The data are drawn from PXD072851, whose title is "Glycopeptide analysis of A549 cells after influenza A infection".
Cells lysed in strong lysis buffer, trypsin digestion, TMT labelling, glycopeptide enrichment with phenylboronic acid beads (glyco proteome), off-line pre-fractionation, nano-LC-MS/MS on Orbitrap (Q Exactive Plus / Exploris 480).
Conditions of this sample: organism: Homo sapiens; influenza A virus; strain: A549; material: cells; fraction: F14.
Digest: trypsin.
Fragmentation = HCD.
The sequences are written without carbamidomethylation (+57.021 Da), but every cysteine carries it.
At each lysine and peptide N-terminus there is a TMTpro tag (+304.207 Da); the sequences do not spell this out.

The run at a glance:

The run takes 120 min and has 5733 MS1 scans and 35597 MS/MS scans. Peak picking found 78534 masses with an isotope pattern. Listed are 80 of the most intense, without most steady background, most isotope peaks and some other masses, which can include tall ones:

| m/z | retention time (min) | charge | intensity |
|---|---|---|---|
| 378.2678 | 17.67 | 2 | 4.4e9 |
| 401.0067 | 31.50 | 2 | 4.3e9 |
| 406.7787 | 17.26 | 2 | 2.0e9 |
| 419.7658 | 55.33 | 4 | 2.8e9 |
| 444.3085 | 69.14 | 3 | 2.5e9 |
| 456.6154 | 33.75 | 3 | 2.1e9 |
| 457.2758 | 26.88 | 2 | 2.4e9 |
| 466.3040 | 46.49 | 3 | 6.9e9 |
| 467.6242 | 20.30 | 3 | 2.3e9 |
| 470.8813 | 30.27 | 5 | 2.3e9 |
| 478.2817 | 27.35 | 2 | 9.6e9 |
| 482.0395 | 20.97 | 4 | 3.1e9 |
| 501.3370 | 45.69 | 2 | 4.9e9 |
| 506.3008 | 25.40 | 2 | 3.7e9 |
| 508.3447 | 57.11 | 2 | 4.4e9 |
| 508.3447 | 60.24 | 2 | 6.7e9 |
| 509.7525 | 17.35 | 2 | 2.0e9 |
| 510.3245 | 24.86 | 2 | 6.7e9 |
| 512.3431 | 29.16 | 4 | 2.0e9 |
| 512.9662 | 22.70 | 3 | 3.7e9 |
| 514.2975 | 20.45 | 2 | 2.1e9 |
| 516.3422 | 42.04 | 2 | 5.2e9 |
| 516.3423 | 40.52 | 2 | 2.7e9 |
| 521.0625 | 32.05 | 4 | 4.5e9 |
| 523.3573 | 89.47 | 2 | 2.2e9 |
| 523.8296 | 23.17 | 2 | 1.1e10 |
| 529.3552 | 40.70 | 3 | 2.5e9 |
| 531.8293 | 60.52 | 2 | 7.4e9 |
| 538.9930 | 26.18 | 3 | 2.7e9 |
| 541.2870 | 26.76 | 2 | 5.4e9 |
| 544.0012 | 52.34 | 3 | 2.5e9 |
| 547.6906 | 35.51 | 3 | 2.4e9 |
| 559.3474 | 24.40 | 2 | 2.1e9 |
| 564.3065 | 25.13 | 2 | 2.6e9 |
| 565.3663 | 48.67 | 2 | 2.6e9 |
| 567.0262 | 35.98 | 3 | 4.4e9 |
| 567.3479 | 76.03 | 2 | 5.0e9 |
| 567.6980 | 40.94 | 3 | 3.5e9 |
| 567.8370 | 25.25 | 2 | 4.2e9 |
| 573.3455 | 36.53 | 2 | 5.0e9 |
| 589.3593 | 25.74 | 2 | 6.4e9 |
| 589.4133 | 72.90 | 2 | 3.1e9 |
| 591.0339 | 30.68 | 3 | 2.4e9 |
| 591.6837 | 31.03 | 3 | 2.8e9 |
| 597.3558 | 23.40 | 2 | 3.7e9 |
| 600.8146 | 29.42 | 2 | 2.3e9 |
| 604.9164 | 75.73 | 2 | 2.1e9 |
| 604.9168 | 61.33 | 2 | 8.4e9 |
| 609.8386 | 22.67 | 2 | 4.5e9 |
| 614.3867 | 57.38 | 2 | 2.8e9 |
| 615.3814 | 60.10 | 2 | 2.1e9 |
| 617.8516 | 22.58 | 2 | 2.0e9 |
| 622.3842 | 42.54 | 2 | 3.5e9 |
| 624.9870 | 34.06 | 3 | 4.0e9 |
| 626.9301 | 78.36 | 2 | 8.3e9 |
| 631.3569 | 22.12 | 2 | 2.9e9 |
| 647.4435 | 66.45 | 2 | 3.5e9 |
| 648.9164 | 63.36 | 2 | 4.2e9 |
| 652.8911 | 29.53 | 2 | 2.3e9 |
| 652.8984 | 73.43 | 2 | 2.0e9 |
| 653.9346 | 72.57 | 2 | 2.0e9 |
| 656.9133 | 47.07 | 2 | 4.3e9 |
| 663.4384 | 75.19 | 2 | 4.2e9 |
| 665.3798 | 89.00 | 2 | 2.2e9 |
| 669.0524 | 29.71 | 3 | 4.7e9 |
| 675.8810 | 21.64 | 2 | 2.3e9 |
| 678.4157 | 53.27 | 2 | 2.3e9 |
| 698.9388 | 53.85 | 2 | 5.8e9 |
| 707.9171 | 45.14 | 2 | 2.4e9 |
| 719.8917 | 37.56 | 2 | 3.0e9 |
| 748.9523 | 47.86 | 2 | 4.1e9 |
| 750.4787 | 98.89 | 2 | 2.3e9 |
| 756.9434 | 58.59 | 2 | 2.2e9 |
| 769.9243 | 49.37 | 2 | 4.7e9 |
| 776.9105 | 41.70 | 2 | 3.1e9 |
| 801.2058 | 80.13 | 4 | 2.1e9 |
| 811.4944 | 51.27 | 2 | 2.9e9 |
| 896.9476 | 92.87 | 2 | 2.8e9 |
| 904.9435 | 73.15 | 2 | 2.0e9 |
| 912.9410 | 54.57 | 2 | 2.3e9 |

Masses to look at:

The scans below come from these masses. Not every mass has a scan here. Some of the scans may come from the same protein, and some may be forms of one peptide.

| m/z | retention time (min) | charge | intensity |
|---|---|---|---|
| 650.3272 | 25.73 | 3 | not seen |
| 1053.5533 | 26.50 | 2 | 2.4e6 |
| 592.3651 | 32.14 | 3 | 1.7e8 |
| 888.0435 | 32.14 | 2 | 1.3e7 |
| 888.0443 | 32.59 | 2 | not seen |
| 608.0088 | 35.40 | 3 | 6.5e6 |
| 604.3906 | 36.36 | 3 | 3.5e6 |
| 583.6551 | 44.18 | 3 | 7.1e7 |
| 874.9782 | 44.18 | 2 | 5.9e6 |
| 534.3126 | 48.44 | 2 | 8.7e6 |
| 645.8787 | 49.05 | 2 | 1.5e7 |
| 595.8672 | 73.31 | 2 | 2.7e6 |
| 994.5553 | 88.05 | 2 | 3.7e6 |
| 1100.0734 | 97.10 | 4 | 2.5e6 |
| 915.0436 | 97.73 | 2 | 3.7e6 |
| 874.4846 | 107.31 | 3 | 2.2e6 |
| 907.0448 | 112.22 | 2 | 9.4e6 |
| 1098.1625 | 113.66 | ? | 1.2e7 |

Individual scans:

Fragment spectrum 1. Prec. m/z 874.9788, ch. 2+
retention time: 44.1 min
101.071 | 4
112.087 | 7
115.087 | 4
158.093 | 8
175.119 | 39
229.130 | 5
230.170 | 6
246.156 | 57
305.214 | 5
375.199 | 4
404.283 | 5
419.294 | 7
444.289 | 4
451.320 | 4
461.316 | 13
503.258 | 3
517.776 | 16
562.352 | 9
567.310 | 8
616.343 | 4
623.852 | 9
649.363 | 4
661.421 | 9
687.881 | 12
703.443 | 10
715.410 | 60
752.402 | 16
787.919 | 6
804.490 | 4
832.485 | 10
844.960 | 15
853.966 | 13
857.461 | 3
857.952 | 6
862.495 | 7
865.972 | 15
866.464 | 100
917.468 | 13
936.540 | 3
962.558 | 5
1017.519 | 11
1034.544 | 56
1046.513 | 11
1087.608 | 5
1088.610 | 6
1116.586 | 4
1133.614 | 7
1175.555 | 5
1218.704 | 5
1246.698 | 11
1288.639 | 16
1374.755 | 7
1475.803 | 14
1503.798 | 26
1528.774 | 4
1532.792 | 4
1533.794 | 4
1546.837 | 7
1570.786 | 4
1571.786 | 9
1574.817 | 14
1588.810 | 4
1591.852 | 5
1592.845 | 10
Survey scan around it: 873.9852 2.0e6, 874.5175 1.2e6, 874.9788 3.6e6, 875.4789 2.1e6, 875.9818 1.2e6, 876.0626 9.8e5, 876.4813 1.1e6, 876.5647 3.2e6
Leading candidate: RLEESDVLQEAR (0.99)
Marked peaks: {"Q immonium": 101.07, "R-NH3 immonium": 112.09, "y1-NH3": 158.09, "y1": 175.12, "y2-NH3": 229.13, "y2": 246.16, "cleaved tag": 305.21, "y3": 375.20, "b1": 461.32, "y4": 503.26, "b6++": 517.78, "b7++": 567.31, "y5": 616.34, "b8++": 623.85, "b9++": 687.88, "b3": 703.44, "y6": 715.41, "b10++": 752.40, "b11++": 787.92, "a4": 804.49, "b4": 832.49, "p-H2O++": 865.97, "p-NH3++": 866.46, "y8": 917.47, "b6-NH3": 1017.52, "b6": 1034.54, "y9": 1046.51, "b7-NH3": 1116.59, "b7": 1133.61, "y10": 1175.56, "a8": 1218.70, "b8": 1246.70, "y11": 1288.64, "b9": 1374.76, "a10": 1475.80, "b10": 1503.80}

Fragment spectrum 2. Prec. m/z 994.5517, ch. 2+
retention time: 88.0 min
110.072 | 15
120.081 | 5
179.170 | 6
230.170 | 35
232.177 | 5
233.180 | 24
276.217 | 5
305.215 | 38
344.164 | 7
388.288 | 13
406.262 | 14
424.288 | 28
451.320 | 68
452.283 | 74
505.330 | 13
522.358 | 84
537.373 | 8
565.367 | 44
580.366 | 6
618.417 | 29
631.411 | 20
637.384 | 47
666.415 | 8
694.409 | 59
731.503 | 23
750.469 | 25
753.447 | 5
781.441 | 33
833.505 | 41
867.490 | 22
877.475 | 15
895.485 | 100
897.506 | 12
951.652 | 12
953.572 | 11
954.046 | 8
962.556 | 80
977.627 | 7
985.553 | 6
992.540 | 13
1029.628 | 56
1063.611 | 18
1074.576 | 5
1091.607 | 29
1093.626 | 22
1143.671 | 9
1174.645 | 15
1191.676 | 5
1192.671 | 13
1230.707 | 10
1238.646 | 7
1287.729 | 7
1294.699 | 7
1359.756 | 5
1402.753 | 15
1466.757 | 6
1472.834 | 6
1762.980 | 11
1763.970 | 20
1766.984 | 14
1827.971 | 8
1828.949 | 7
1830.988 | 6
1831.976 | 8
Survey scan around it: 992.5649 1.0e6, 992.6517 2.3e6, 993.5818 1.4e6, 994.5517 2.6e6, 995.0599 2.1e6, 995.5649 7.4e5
Leading candidate: FLESNPVM[+15.9949]IDAK (0.99)
Marked peaks: {"F immonium": 120.08, "cleaved tag": 305.22, "int. PVM[+15.9949]": 344.16, "a1": 424.29, "y1": 451.32, "b1": 452.28, "y2-NH3": 505.33, "y2": 522.36, "a2": 537.37, "b2": 565.37, "y3": 637.38, "a3": 666.42, "b3": 694.41, "y4": 750.47, "a4": 753.45, "b4": 781.44, "y5-CH4SO": 833.51, "a5": 867.49, "b5-H2O": 877.48, "b5": 895.49, "y5": 897.51, "p-CH4SO++": 962.56, "p-H2O++": 985.55, "b6": 992.54, "y7-CH4SO": 1029.63, "a7": 1063.61, "b7-NH3": 1074.58, "b7": 1091.61, "y7": 1093.63, "y8-CH4SO": 1143.67, "b8-CH4SO": 1174.65, "y9-CH4SO": 1230.71, "b8": 1238.65, "b9-CH4SO": 1287.73, "y9": 1294.70, "b10-CH4SO": 1402.75, "b10": 1466.76, "y11-CH4SO": 1472.83}

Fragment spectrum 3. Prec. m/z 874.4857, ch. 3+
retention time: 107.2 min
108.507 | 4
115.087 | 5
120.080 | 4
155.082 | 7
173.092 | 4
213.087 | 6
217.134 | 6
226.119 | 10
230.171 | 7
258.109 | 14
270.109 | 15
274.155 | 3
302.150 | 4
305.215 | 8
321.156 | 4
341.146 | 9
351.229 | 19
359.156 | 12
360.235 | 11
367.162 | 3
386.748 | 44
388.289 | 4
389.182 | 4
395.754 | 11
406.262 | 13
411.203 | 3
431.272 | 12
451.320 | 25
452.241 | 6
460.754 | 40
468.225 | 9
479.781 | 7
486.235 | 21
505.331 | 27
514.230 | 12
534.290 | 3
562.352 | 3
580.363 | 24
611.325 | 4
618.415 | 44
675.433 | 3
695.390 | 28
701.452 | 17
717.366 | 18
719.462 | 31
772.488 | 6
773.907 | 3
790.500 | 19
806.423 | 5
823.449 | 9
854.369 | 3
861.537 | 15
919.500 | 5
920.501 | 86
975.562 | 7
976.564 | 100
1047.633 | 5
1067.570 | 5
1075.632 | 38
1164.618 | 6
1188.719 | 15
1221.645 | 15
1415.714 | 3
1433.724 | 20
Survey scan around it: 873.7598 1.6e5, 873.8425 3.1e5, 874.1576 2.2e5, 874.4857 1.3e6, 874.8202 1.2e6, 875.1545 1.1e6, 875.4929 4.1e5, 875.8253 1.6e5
Leading candidate: TVLTAADVLPDGPFPQDEK (0.99)
Marked peaks: {"F immonium": 120.08, "int. GP": 155.08, "int. TA": 173.09, "int. PD": 213.09, "int. PQ": 226.12, "int. AAD": 258.11, "int. PDG": 270.11, "int. GPF": 302.15, "cleaved tag": 305.22, "int. PQD": 341.15, "int. TAAD": 359.16, "int. PDGP": 367.16, "b1": 406.26, "y1": 451.32, "y5-NH3++": 452.24, "y5++": 460.75, "b2": 505.33, "int. PDGPF": 514.23, "y6++": 534.29, "y2-H2O": 562.35, "y2": 580.36, "y8++": 611.33, "b3": 618.42, "y3": 695.39, "b4-H2O": 701.45, "y10++": 717.37, "b4": 719.46, "b5-H2O": 772.49, "y11++": 773.91, "b5": 790.50, "y4-NH3": 806.42, "y4": 823.45, "b6": 861.54, "y5": 920.50, "b7": 976.56, "a8": 1047.63, "y6": 1067.57, "b8": 1075.63, "y7": 1164.62, "b9": 1188.72, "y8": 1221.65, "y10-H2O": 1415.71, "y10": 1433.72}

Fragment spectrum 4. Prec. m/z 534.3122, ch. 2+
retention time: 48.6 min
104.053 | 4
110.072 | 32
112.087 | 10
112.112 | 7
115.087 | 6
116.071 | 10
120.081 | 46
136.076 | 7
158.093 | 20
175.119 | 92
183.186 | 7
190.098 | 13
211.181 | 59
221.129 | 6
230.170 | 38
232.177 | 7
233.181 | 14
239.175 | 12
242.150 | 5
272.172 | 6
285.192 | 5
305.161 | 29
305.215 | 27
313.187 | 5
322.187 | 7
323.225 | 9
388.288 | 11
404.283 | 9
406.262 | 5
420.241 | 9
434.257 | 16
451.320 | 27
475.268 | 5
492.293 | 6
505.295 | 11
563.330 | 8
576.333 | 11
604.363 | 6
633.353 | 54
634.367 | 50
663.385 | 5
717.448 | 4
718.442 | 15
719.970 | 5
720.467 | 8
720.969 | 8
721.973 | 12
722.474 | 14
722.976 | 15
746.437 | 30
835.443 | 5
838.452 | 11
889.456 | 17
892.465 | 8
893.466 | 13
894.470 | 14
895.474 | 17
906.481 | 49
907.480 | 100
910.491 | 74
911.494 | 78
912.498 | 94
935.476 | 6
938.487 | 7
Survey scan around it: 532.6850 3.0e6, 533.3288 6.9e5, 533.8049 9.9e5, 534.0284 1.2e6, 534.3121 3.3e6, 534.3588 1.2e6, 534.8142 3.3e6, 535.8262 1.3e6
Leading candidate: EAAGLFR (0.99)
Marked peaks: {"R-NH3 immonium": 112.09, "F immonium": 120.08, "y1-NH3": 158.09, "y1": 175.12, "int. AGL": 242.15, "y2-NH3": 305.16, "cleaved tag": 305.22, "int. AAGL": 313.19, "y2": 322.19, "a1": 406.26, "b1": 434.26, "y4-NH3": 475.27, "y4": 492.29, "b2": 505.30, "y5": 563.33, "b3": 576.33, "b4": 633.35, "y6": 634.37, "a5": 718.44, "b5": 746.44}

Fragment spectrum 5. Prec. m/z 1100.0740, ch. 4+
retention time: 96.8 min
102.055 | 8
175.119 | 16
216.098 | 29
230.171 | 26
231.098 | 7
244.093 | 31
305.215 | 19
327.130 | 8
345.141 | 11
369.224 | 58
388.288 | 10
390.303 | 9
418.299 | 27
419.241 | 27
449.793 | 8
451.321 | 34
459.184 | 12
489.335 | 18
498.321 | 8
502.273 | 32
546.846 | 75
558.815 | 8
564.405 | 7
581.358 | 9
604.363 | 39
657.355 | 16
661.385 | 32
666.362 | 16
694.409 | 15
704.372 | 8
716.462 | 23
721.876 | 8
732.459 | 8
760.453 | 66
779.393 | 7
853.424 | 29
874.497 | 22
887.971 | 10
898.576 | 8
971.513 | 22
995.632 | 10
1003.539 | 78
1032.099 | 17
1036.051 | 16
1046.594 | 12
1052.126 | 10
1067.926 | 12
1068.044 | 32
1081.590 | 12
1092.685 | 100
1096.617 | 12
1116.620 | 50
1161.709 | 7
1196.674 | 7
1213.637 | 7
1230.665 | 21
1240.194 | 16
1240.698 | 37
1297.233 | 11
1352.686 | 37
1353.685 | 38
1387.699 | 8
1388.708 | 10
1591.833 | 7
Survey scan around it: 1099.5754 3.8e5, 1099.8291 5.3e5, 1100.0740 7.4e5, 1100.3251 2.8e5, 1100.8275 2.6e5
Leading candidate: IADGVNEINTENM[+15.9949]VSSIEPEKQDS[+79.9663]PPPKPPR (0.99)
Marked peaks: {"E immonium": 102.06, "y1": 175.12, "int. NT": 216.10, "int. TE": 231.10, "int. NE": 244.09, "cleaved tag": 305.22, "int. NTE-H2O": 327.13, "int. NTE": 345.14, "y3": 369.22, "a1": 390.30, "b1": 418.30, "y5++": 449.79, "int. NTEN": 459.18, "b2": 489.34, "y6++": 498.32, "y7++": 546.85, "y8-H3PO4++": 581.36, "b3": 604.36, "b4": 661.39, "a5": 732.46, "b5": 760.45, "b6": 874.50, "y5": 898.58, "y6": 995.63, "b7": 1003.54, "y13-H3PO4++": 1032.10, "y7": 1092.69, "y14-H3PO4++": 1096.62, "b8": 1116.62, "y8-H3PO4": 1161.71, "y16-H3PO4++": 1196.67, "b9-NH3": 1213.64, "b9": 1230.67, "y17-H3PO4++": 1240.19, "y17-H3PO4++ isotope": 1240.70}

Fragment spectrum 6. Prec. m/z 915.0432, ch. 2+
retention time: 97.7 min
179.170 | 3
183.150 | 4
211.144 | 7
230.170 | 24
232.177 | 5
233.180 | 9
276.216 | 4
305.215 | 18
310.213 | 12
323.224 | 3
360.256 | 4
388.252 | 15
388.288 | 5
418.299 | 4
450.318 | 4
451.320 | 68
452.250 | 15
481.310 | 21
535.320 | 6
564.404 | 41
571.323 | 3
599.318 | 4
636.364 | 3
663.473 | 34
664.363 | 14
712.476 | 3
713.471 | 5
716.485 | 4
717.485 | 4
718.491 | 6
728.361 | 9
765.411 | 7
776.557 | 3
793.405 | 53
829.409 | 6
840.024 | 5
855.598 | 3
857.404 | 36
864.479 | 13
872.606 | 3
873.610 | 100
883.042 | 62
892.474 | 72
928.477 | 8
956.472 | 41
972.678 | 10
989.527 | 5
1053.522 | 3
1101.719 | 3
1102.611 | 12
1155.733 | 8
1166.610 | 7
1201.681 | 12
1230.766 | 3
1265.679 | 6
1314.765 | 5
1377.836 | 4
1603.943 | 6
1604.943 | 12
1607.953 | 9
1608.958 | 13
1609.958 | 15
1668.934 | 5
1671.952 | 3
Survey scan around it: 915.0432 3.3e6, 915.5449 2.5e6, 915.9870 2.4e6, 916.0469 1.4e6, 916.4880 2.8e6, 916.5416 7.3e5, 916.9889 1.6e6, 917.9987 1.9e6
Leading candidate: M[+15.9949]FEEVPIVIK (0.99)
Marked peaks: {"int. PI-CO": 183.15, "int. PI": 211.14, "cleaved tag": 305.22, "int. VPI": 310.21, "y1": 451.32, "b1": 452.25, "b2-CH4SO": 535.32, "y2": 564.40, "a2": 571.32, "b2": 599.32, "y3": 663.47, "b3-CH4SO": 664.36, "b3": 728.36, "y4": 776.56, "b4-CH4SO": 793.41, "a4": 829.41, "b4": 857.40, "y5": 873.61, "p-CH4SO++": 883.04, "b5-CH4SO": 892.47, "a5": 928.48, "b5": 956.47, "y6": 972.68, "b6-CH4SO": 989.53, "b6": 1053.52, "y7": 1101.72, "b7-CH4SO": 1102.61, "b7": 1166.61, "b8-CH4SO": 1201.68, "y8": 1230.77, "b8": 1265.68, "b9-CH4SO": 1314.77, "y9": 1377.84}

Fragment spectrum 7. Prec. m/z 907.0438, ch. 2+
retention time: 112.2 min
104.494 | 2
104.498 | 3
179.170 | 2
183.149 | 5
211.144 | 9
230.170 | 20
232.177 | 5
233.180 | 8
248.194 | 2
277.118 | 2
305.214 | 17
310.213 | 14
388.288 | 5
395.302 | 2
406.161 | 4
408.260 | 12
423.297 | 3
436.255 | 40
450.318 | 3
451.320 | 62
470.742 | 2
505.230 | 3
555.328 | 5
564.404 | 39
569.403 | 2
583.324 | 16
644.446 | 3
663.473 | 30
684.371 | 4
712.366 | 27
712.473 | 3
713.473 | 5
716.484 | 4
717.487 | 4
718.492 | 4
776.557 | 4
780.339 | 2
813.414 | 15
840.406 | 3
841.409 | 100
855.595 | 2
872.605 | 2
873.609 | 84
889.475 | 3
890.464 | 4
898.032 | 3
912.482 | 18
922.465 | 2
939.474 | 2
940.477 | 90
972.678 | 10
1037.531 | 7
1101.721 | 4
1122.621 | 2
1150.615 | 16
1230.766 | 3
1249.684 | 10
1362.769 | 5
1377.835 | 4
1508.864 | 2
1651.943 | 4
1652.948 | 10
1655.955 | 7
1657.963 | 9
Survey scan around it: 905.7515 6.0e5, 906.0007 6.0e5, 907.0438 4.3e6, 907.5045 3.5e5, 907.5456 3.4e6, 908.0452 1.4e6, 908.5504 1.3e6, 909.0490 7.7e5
Compared with scan 6, the neutral mass is about 16.00 Da lighter. Shared peaks include scan 6's y2, y3, y4, y5, y6, y7, y8 and y9. Moved by the same mass: scan 6's b1 to 436.26, b2 to 583.32, b3 to 712.37, b4 to 841.41, b5 to 940.48.
Leading candidate: MFEEVPIVIK (0.99)
Marked peaks: {"int. PI-CO": 183.15, "int. PI": 211.14, "int. FE": 277.12, "cleaved tag": 305.21, "int. VPI": 310.21, "int. FEE": 406.16, "a1": 408.26, "int. PIVI": 423.30, "b1": 436.26, "y1": 451.32, "int. FEEV": 505.23, "a2": 555.33, "y2": 564.40, "b2": 583.32, "y3": 663.47, "a3": 684.37, "b3": 712.37, "y4": 776.56, "a4": 813.41, "b4": 841.41, "y5": 873.61, "p-H2O++": 898.03, "a5": 912.48, "b5-H2O": 922.47, "b5": 940.48, "y6": 972.68, "b6": 1037.53, "y7": 1101.72, "a7": 1122.62, "b7": 1150.62, "y8": 1230.77, "b8": 1249.68, "b9": 1362.77, "y9": 1377.84}

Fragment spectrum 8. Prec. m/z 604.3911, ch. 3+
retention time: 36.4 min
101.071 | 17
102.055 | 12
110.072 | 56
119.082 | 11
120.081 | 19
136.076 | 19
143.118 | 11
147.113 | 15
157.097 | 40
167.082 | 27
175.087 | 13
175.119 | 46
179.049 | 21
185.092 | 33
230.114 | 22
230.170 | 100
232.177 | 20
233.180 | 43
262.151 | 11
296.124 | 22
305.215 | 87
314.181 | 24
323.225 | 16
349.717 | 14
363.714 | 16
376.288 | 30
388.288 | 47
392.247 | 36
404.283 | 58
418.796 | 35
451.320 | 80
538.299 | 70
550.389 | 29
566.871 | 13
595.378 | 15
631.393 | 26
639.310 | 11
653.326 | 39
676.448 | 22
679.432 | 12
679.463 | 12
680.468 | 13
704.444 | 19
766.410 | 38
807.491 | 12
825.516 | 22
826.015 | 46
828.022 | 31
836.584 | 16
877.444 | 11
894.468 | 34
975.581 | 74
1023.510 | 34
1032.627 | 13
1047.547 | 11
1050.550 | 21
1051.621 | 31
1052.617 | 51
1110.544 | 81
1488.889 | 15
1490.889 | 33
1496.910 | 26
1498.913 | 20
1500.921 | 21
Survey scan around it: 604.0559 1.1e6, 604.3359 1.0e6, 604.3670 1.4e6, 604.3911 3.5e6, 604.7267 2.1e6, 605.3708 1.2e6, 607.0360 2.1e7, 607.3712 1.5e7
Leading candidate: VKPAQEVK (0.99)
Marked peaks: {"Q immonium": 101.07, "E immonium": 102.06, "cleaved tag": 305.22, "a1": 376.29, "b1": 404.28, "b2++": 418.80, "y1": 451.32, "y2": 550.39, "b5++": 566.87, "b6++": 631.39, "y3": 679.43, "y7++": 704.44, "y4": 807.49, "b2": 836.58, "y6": 975.58}

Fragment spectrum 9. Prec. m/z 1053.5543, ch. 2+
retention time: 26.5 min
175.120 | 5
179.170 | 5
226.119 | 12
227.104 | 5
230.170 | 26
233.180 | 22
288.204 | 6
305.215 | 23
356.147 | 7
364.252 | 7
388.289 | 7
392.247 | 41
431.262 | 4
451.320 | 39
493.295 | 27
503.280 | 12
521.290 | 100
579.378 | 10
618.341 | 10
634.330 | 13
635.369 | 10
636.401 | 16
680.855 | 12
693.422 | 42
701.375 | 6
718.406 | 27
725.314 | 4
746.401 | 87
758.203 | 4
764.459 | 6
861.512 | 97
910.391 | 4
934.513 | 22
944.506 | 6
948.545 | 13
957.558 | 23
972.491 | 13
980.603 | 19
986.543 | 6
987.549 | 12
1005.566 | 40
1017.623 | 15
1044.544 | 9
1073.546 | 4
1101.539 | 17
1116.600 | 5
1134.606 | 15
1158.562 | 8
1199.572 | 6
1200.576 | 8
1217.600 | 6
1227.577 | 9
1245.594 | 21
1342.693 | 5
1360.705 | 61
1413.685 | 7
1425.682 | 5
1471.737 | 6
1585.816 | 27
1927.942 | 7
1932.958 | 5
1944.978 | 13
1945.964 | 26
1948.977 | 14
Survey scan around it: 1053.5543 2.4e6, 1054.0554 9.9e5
Leading candidate: SEPQPEEGSPAGGQK (0.99)
Marked peaks: {"int. PQ": 226.12, "int. EP": 227.10, "cleaved tag": 305.22, "int. PEE": 356.15, "a1": 364.25, "b1": 392.25, "y1": 451.32, "a2": 493.30, "b2": 521.29, "y2": 579.38, "b3": 618.34, "y3": 636.40, "y11++": 680.86, "y4": 693.42, "a4": 718.41, "b4": 746.40, "y5": 764.46, "y6": 861.51, "a6": 944.51, "y7": 948.55, "b6": 972.49, "y8-H2O": 987.55, "y8": 1005.57, "p-H2O++": 1044.54, "a7": 1073.55, "b7": 1101.54, "y9-H2O": 1116.60, "y9": 1134.61, "b8": 1158.56, "a9": 1217.60, "b9-H2O": 1227.58, "b9": 1245.59, "y11-H2O": 1342.69, "y11": 1360.71, "b11": 1413.69, "y12-NH3": 1471.74, "y13": 1585.82}

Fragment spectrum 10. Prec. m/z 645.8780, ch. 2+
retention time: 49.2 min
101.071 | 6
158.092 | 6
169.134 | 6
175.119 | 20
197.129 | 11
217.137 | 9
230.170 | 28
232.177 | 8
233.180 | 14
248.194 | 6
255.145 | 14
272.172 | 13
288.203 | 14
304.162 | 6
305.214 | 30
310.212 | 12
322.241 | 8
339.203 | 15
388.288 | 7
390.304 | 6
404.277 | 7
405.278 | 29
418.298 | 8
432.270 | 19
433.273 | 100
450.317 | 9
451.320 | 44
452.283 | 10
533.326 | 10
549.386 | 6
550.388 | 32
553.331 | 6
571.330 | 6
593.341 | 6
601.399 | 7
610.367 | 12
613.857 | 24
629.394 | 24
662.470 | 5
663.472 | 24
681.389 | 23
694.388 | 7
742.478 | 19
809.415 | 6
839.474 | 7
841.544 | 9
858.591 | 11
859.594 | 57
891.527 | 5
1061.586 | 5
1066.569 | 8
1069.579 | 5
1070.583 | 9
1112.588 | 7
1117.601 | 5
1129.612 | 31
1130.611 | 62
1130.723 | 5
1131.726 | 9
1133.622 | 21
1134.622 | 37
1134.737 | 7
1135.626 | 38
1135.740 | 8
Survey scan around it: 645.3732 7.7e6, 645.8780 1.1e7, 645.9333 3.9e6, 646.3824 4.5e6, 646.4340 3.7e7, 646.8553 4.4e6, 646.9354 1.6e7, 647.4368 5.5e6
Leading candidate: FTQPLQPR (0.90)
Marked peaks: {"Q immonium": 101.07, "y1-NH3": 158.09, "y1": 175.12, "y2-NH3": 255.15, "y2": 272.17, "cleaved tag": 305.21, "b1": 452.28, "b2": 553.33, "y5-NH3": 593.34, "y5": 610.37, "b3": 681.39, "y7": 839.47, "b5": 891.53}

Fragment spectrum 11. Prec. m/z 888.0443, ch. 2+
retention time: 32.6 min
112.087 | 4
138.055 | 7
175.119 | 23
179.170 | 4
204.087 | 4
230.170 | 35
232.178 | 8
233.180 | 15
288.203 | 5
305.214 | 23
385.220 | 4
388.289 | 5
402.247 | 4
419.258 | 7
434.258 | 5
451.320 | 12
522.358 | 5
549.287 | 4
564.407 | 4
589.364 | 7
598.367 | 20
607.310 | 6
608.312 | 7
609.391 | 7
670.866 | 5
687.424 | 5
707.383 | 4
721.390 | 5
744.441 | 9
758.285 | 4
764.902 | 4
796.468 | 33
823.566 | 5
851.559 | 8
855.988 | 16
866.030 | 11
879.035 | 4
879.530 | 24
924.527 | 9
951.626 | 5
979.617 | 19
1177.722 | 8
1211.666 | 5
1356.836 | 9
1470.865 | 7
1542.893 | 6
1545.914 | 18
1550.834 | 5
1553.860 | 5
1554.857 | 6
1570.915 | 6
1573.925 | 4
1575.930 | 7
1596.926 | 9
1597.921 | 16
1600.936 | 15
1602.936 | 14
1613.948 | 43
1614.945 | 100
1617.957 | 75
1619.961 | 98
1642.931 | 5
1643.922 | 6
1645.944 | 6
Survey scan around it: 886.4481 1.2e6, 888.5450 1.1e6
Leading candidate: NKQPTPVNIR (0.99)
Marked peaks: {"R-NH3 immonium": 112.09, "y1": 175.12, "y2": 288.20, "cleaved tag": 305.21, "y3-NH3": 385.22, "y3": 402.25, "b1": 419.26, "b5++": 589.36, "y5": 598.37, "b7++": 687.42, "b8++": 744.44, "y7": 796.47, "a2": 823.57, "b2": 851.56, "p-H2O++": 879.04, "p-NH3++": 879.53, "y8": 924.53, "a3": 951.63, "b3": 979.62, "b5": 1177.72, "y9": 1356.84, "b8-NH3": 1470.87}

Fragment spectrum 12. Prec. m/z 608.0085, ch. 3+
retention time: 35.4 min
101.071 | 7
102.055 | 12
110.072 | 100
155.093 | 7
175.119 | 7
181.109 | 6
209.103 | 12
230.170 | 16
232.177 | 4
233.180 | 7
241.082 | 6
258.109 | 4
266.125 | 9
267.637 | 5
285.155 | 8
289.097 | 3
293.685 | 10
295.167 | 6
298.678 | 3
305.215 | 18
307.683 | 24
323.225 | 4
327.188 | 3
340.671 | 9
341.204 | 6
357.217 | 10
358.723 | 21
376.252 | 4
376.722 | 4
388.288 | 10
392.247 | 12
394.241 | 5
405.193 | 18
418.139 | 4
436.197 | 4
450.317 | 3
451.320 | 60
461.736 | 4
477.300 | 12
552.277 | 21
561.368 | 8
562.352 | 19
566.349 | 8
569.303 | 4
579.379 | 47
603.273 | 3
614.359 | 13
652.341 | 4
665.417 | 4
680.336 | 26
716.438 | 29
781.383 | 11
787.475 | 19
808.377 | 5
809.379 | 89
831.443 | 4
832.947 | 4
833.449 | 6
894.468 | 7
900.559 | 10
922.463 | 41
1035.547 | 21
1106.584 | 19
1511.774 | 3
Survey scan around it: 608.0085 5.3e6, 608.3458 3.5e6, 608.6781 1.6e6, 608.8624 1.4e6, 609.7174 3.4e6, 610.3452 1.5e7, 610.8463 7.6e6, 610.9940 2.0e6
Leading candidate: SCQEILAHQK (0.99)
Marked peaks: {"Q immonium": 101.07, "E immonium": 102.06, "H immonium": 110.07, "int. AH-CO": 181.11, "int. AH": 209.10, "int. QE": 258.11, "int. HQ": 266.13, "int. CQ": 289.10, "cleaved tag": 305.22, "y3++": 358.72, "b1": 392.25, "y4++": 394.24, "int. CQE": 418.14, "y1": 451.32, "b2": 552.28, "y2-H2O": 561.37, "y2-NH3": 562.35, "y2": 579.38, "a3": 652.34, "b3": 680.34, "y3": 716.44, "a4": 781.38, "y4": 787.48, "b4": 809.38, "a5": 894.47, "y5": 900.56, "b5": 922.46, "b6": 1035.55, "b7": 1106.58}

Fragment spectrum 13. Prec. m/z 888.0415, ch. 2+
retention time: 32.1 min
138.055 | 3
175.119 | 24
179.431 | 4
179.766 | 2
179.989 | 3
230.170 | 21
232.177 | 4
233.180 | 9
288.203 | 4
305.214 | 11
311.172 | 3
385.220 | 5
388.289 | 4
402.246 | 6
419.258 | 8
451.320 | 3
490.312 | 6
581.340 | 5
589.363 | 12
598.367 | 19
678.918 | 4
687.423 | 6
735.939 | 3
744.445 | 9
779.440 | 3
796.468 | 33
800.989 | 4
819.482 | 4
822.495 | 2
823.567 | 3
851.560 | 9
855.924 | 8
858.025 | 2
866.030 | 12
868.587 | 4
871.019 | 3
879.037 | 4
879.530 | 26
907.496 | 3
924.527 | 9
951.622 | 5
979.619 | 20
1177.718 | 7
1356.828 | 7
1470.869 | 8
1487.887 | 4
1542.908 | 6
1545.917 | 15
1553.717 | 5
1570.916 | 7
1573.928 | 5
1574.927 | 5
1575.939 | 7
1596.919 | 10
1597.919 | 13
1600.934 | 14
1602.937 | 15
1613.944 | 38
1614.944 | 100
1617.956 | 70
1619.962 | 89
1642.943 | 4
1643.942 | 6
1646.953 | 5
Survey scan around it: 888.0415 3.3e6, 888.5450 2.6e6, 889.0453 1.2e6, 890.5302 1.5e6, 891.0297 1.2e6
Same precursor as scan 11. Shared peaks include that scan's b8++, y1, y2, y3, y5, y7, y8 and y9.
Leading candidate: NKQPTPVNIR (0.99)
Marked peaks: {"y1": 175.12, "y2": 288.20, "cleaved tag": 305.21, "int. PVN": 311.17, "y3-NH3": 385.22, "y3": 402.25, "b1": 419.26, "y5-NH3": 581.34, "b5++": 589.36, "y5": 598.37, "y9++": 678.92, "b7++": 687.42, "b8-NH3++": 735.94, "b8++": 744.45, "y7-NH3": 779.44, "y7": 796.47, "b9++": 800.99, "a2": 823.57, "b2": 851.56, "p-H2O++": 879.04, "p-NH3++": 879.53, "y8-NH3": 907.50, "y8": 924.53, "a3": 951.62, "b3": 979.62, "b5": 1177.72, "y9": 1356.83, "b8-NH3": 1470.87, "b8": 1487.89}

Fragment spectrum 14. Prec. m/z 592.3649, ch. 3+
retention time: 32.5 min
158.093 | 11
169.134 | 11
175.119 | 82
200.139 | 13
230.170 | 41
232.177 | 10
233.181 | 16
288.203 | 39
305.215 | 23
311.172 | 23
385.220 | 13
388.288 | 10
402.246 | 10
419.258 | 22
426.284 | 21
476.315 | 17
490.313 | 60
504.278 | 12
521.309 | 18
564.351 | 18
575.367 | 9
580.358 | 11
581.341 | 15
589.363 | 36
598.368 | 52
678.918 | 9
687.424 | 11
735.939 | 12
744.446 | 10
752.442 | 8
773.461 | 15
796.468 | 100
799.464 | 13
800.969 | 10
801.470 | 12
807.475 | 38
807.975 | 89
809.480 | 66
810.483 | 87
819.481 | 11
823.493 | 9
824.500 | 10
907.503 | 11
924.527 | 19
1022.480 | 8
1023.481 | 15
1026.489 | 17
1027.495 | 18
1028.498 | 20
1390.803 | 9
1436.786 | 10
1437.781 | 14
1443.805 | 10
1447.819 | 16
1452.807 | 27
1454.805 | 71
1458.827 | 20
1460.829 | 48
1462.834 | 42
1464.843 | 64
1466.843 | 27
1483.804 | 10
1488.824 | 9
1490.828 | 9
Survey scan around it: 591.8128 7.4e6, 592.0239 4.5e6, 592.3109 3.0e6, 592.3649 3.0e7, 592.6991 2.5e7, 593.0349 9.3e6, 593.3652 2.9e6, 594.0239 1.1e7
Same neutral mass as scan 11, in a different charge state and at about the same time. Shared peaks include that scan's b7++, b8++, y1, y2, y3, y5, y7 and y8.
Leading candidate: NKQPTPVNIR (0.99)
Marked peaks: {"y1-NH3": 158.09, "y1": 175.12, "y2": 288.20, "cleaved tag": 305.22, "int. PVN": 311.17, "y3-NH3": 385.22, "y3": 402.25, "b1": 419.26, "b2++": 426.28, "b3++": 490.31, "b5-H2O++": 580.36, "y5-NH3": 581.34, "b5++": 589.36, "y5": 598.37, "y9++": 678.92, "b7++": 687.42, "b8-NH3++": 735.94, "b8++": 744.45, "y7": 796.47, "y8-NH3": 907.50, "y8": 924.53}

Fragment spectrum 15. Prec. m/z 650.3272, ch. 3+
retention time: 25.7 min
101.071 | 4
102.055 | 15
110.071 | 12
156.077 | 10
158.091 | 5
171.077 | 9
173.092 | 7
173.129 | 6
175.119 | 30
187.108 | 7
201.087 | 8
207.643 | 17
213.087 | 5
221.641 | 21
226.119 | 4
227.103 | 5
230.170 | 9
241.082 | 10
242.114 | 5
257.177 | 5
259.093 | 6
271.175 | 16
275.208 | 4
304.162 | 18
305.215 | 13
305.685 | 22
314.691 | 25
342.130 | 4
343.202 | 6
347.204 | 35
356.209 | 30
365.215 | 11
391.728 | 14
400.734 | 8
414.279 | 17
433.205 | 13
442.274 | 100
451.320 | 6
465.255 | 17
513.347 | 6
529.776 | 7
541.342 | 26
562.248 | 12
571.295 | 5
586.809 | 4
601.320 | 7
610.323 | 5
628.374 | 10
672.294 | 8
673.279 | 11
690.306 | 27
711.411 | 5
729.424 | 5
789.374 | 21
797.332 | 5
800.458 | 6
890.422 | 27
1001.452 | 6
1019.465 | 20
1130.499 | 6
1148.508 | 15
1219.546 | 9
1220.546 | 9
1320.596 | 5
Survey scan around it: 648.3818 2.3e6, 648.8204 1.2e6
Leading candidate: HVSTAEETVQEEER at M+1 (0.99)
Marked peaks: {"Q immonium": 101.07, "E immonium": 102.06, "H immonium": 110.07, "y1-NH3": 158.09, "int. TA": 173.09, "y1": 175.12, "int. VS": 187.11, "int. AE": 201.09, "b1++": 221.64, "int. EE-H2O": 241.08, "int. EE": 259.09, "b2++": 271.18, "y2": 304.16, "cleaved tag": 305.22, "b3-H2O++": 305.69, "b3++": 314.69, "b4-H2O++": 356.21, "b4++": 365.22, "b5-H2O++": 391.73, "b5++": 400.73, "a1": 414.28, "y3": 433.21, "b1": 442.27, "b6++": 465.26, "a2": 513.35, "b7++": 529.78, "b2": 541.34, "y4": 562.25, "b8-H2O++": 571.30, "b3": 628.37, "y5-H2O": 672.29, "y5-NH3": 673.28, "y5": 690.31, "b4-H2O": 711.41, "b4": 729.42, "y6": 789.37, "b5": 800.46, "y7": 890.42, "y8-H2O": 1001.45, "y8": 1019.47, "y9-H2O": 1130.50, "y9": 1148.51, "y10": 1219.55, "y10 isotope": 1220.55, "y11": 1320.60}

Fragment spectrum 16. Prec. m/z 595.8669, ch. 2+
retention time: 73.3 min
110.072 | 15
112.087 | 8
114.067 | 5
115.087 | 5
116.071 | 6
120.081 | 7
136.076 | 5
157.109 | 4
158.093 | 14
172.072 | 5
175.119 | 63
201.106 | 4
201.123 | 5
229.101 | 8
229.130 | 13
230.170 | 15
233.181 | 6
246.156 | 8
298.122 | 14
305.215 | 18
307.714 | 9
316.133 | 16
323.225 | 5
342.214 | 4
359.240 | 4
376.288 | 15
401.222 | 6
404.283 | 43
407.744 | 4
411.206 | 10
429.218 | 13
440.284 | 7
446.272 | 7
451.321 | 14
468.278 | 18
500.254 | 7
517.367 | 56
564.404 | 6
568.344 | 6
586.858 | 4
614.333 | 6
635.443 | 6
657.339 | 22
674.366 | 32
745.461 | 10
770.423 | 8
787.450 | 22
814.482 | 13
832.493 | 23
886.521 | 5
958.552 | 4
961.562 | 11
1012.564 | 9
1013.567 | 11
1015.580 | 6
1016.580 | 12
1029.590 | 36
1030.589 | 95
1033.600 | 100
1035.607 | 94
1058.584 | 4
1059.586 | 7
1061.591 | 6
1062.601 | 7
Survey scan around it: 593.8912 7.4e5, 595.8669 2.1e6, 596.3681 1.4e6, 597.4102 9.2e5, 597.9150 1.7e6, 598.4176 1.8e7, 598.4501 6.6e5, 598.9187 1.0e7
Leading candidate: VLPMSIAR (0.75); or VIPMSLAR (0.20)
These differ only by I and L, which have the same mass.
Marked peaks for the leading candidate: {"R-NH3 immonium": 112.09, "y1-H2O": 157.11, "y1-NH3": 158.09, "y1": 175.12, "y2-NH3": 229.13, "y2": 246.16, "int. PMS-H2O": 298.12, "cleaved tag": 305.22, "int. PMS": 316.13, "y3-NH3": 342.21, "y3": 359.24, "a1": 376.29, "b1": 404.28, "int. LPMS": 429.22, "y4": 446.27, "int. PMSIA": 500.25, "b2": 517.37, "p-H2O++": 586.86, "y6-NH3": 657.34, "y6": 674.37, "b4": 745.46, "y7-NH3": 770.42, "y7": 787.45, "b5-H2O": 814.48, "b5": 832.49}

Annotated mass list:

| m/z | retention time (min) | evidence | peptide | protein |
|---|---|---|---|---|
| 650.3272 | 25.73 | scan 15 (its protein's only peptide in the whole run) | HVSTAEETVQEEER at M+1 | SENP1 (rests on one peptide) |
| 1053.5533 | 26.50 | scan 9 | SEPQPEEGSPAGGQK | DNMT3A |
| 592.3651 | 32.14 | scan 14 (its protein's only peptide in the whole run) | NKQPTPVNIR | CHTOP (rests on one peptide) |
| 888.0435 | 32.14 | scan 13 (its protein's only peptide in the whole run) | NKQPTPVNIR | CHTOP (rests on one peptide) |
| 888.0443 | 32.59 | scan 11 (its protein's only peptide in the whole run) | NKQPTPVNIR | CHTOP (rests on one peptide) |
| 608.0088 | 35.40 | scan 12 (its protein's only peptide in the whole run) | SCQEILAHQK | PIGH (rests on one peptide) |
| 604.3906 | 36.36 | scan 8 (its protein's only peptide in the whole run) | VKPAQEVK | FCHSD1 (rests on one peptide) |
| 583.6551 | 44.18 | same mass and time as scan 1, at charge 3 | RLEESDVLQEAR | TIMM44 |
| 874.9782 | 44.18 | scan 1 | RLEESDVLQEAR | TIMM44 |
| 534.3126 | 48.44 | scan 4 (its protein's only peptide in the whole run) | EAAGLFR | CNOT11 (rests on one peptide) |
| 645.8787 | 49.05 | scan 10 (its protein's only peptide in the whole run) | FTQPLQPR | DCBLD2 (rests on one peptide) |
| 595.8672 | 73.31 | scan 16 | VLPMSIAR (I or L uncertain) | PTPN12 (or a close relative) |
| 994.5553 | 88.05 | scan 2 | FLESNPVM[+15.9949]IDAK | DNMT3A |
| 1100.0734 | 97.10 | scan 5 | IADGVNEINTENM[+15.9949]VSSIEPEKQDS[+79.9663]PPPKPPR | PTPN12 |
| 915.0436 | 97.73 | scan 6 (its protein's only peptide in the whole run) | M[+15.9949]FEEVPIVIK | EIF3H (rests on one peptide) |
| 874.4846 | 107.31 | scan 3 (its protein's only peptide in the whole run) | TVLTAADVLPDGPFPQDEK | CCDC134 (rests on one peptide) |
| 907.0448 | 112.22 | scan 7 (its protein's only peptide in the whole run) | MFEEVPIVIK | EIF3H (rests on one peptide) |
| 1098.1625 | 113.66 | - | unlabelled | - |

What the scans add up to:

- Scans 2 and 9: 2 peptides of DNA (cytosine-5)-methyltransferase 3A (DNMT3A, Q9Y6K1). These scans cover residues 97-111 and 772-783 of its 912 residues.
- Scans 5 and 16: 2 peptides of Tyrosine-protein phosphatase non-receptor type 12 (PTPN12, Q05209). These scans cover residues 309-339 and 645-652 of its 780 residues. 1 of the peptides could also come from a close relative.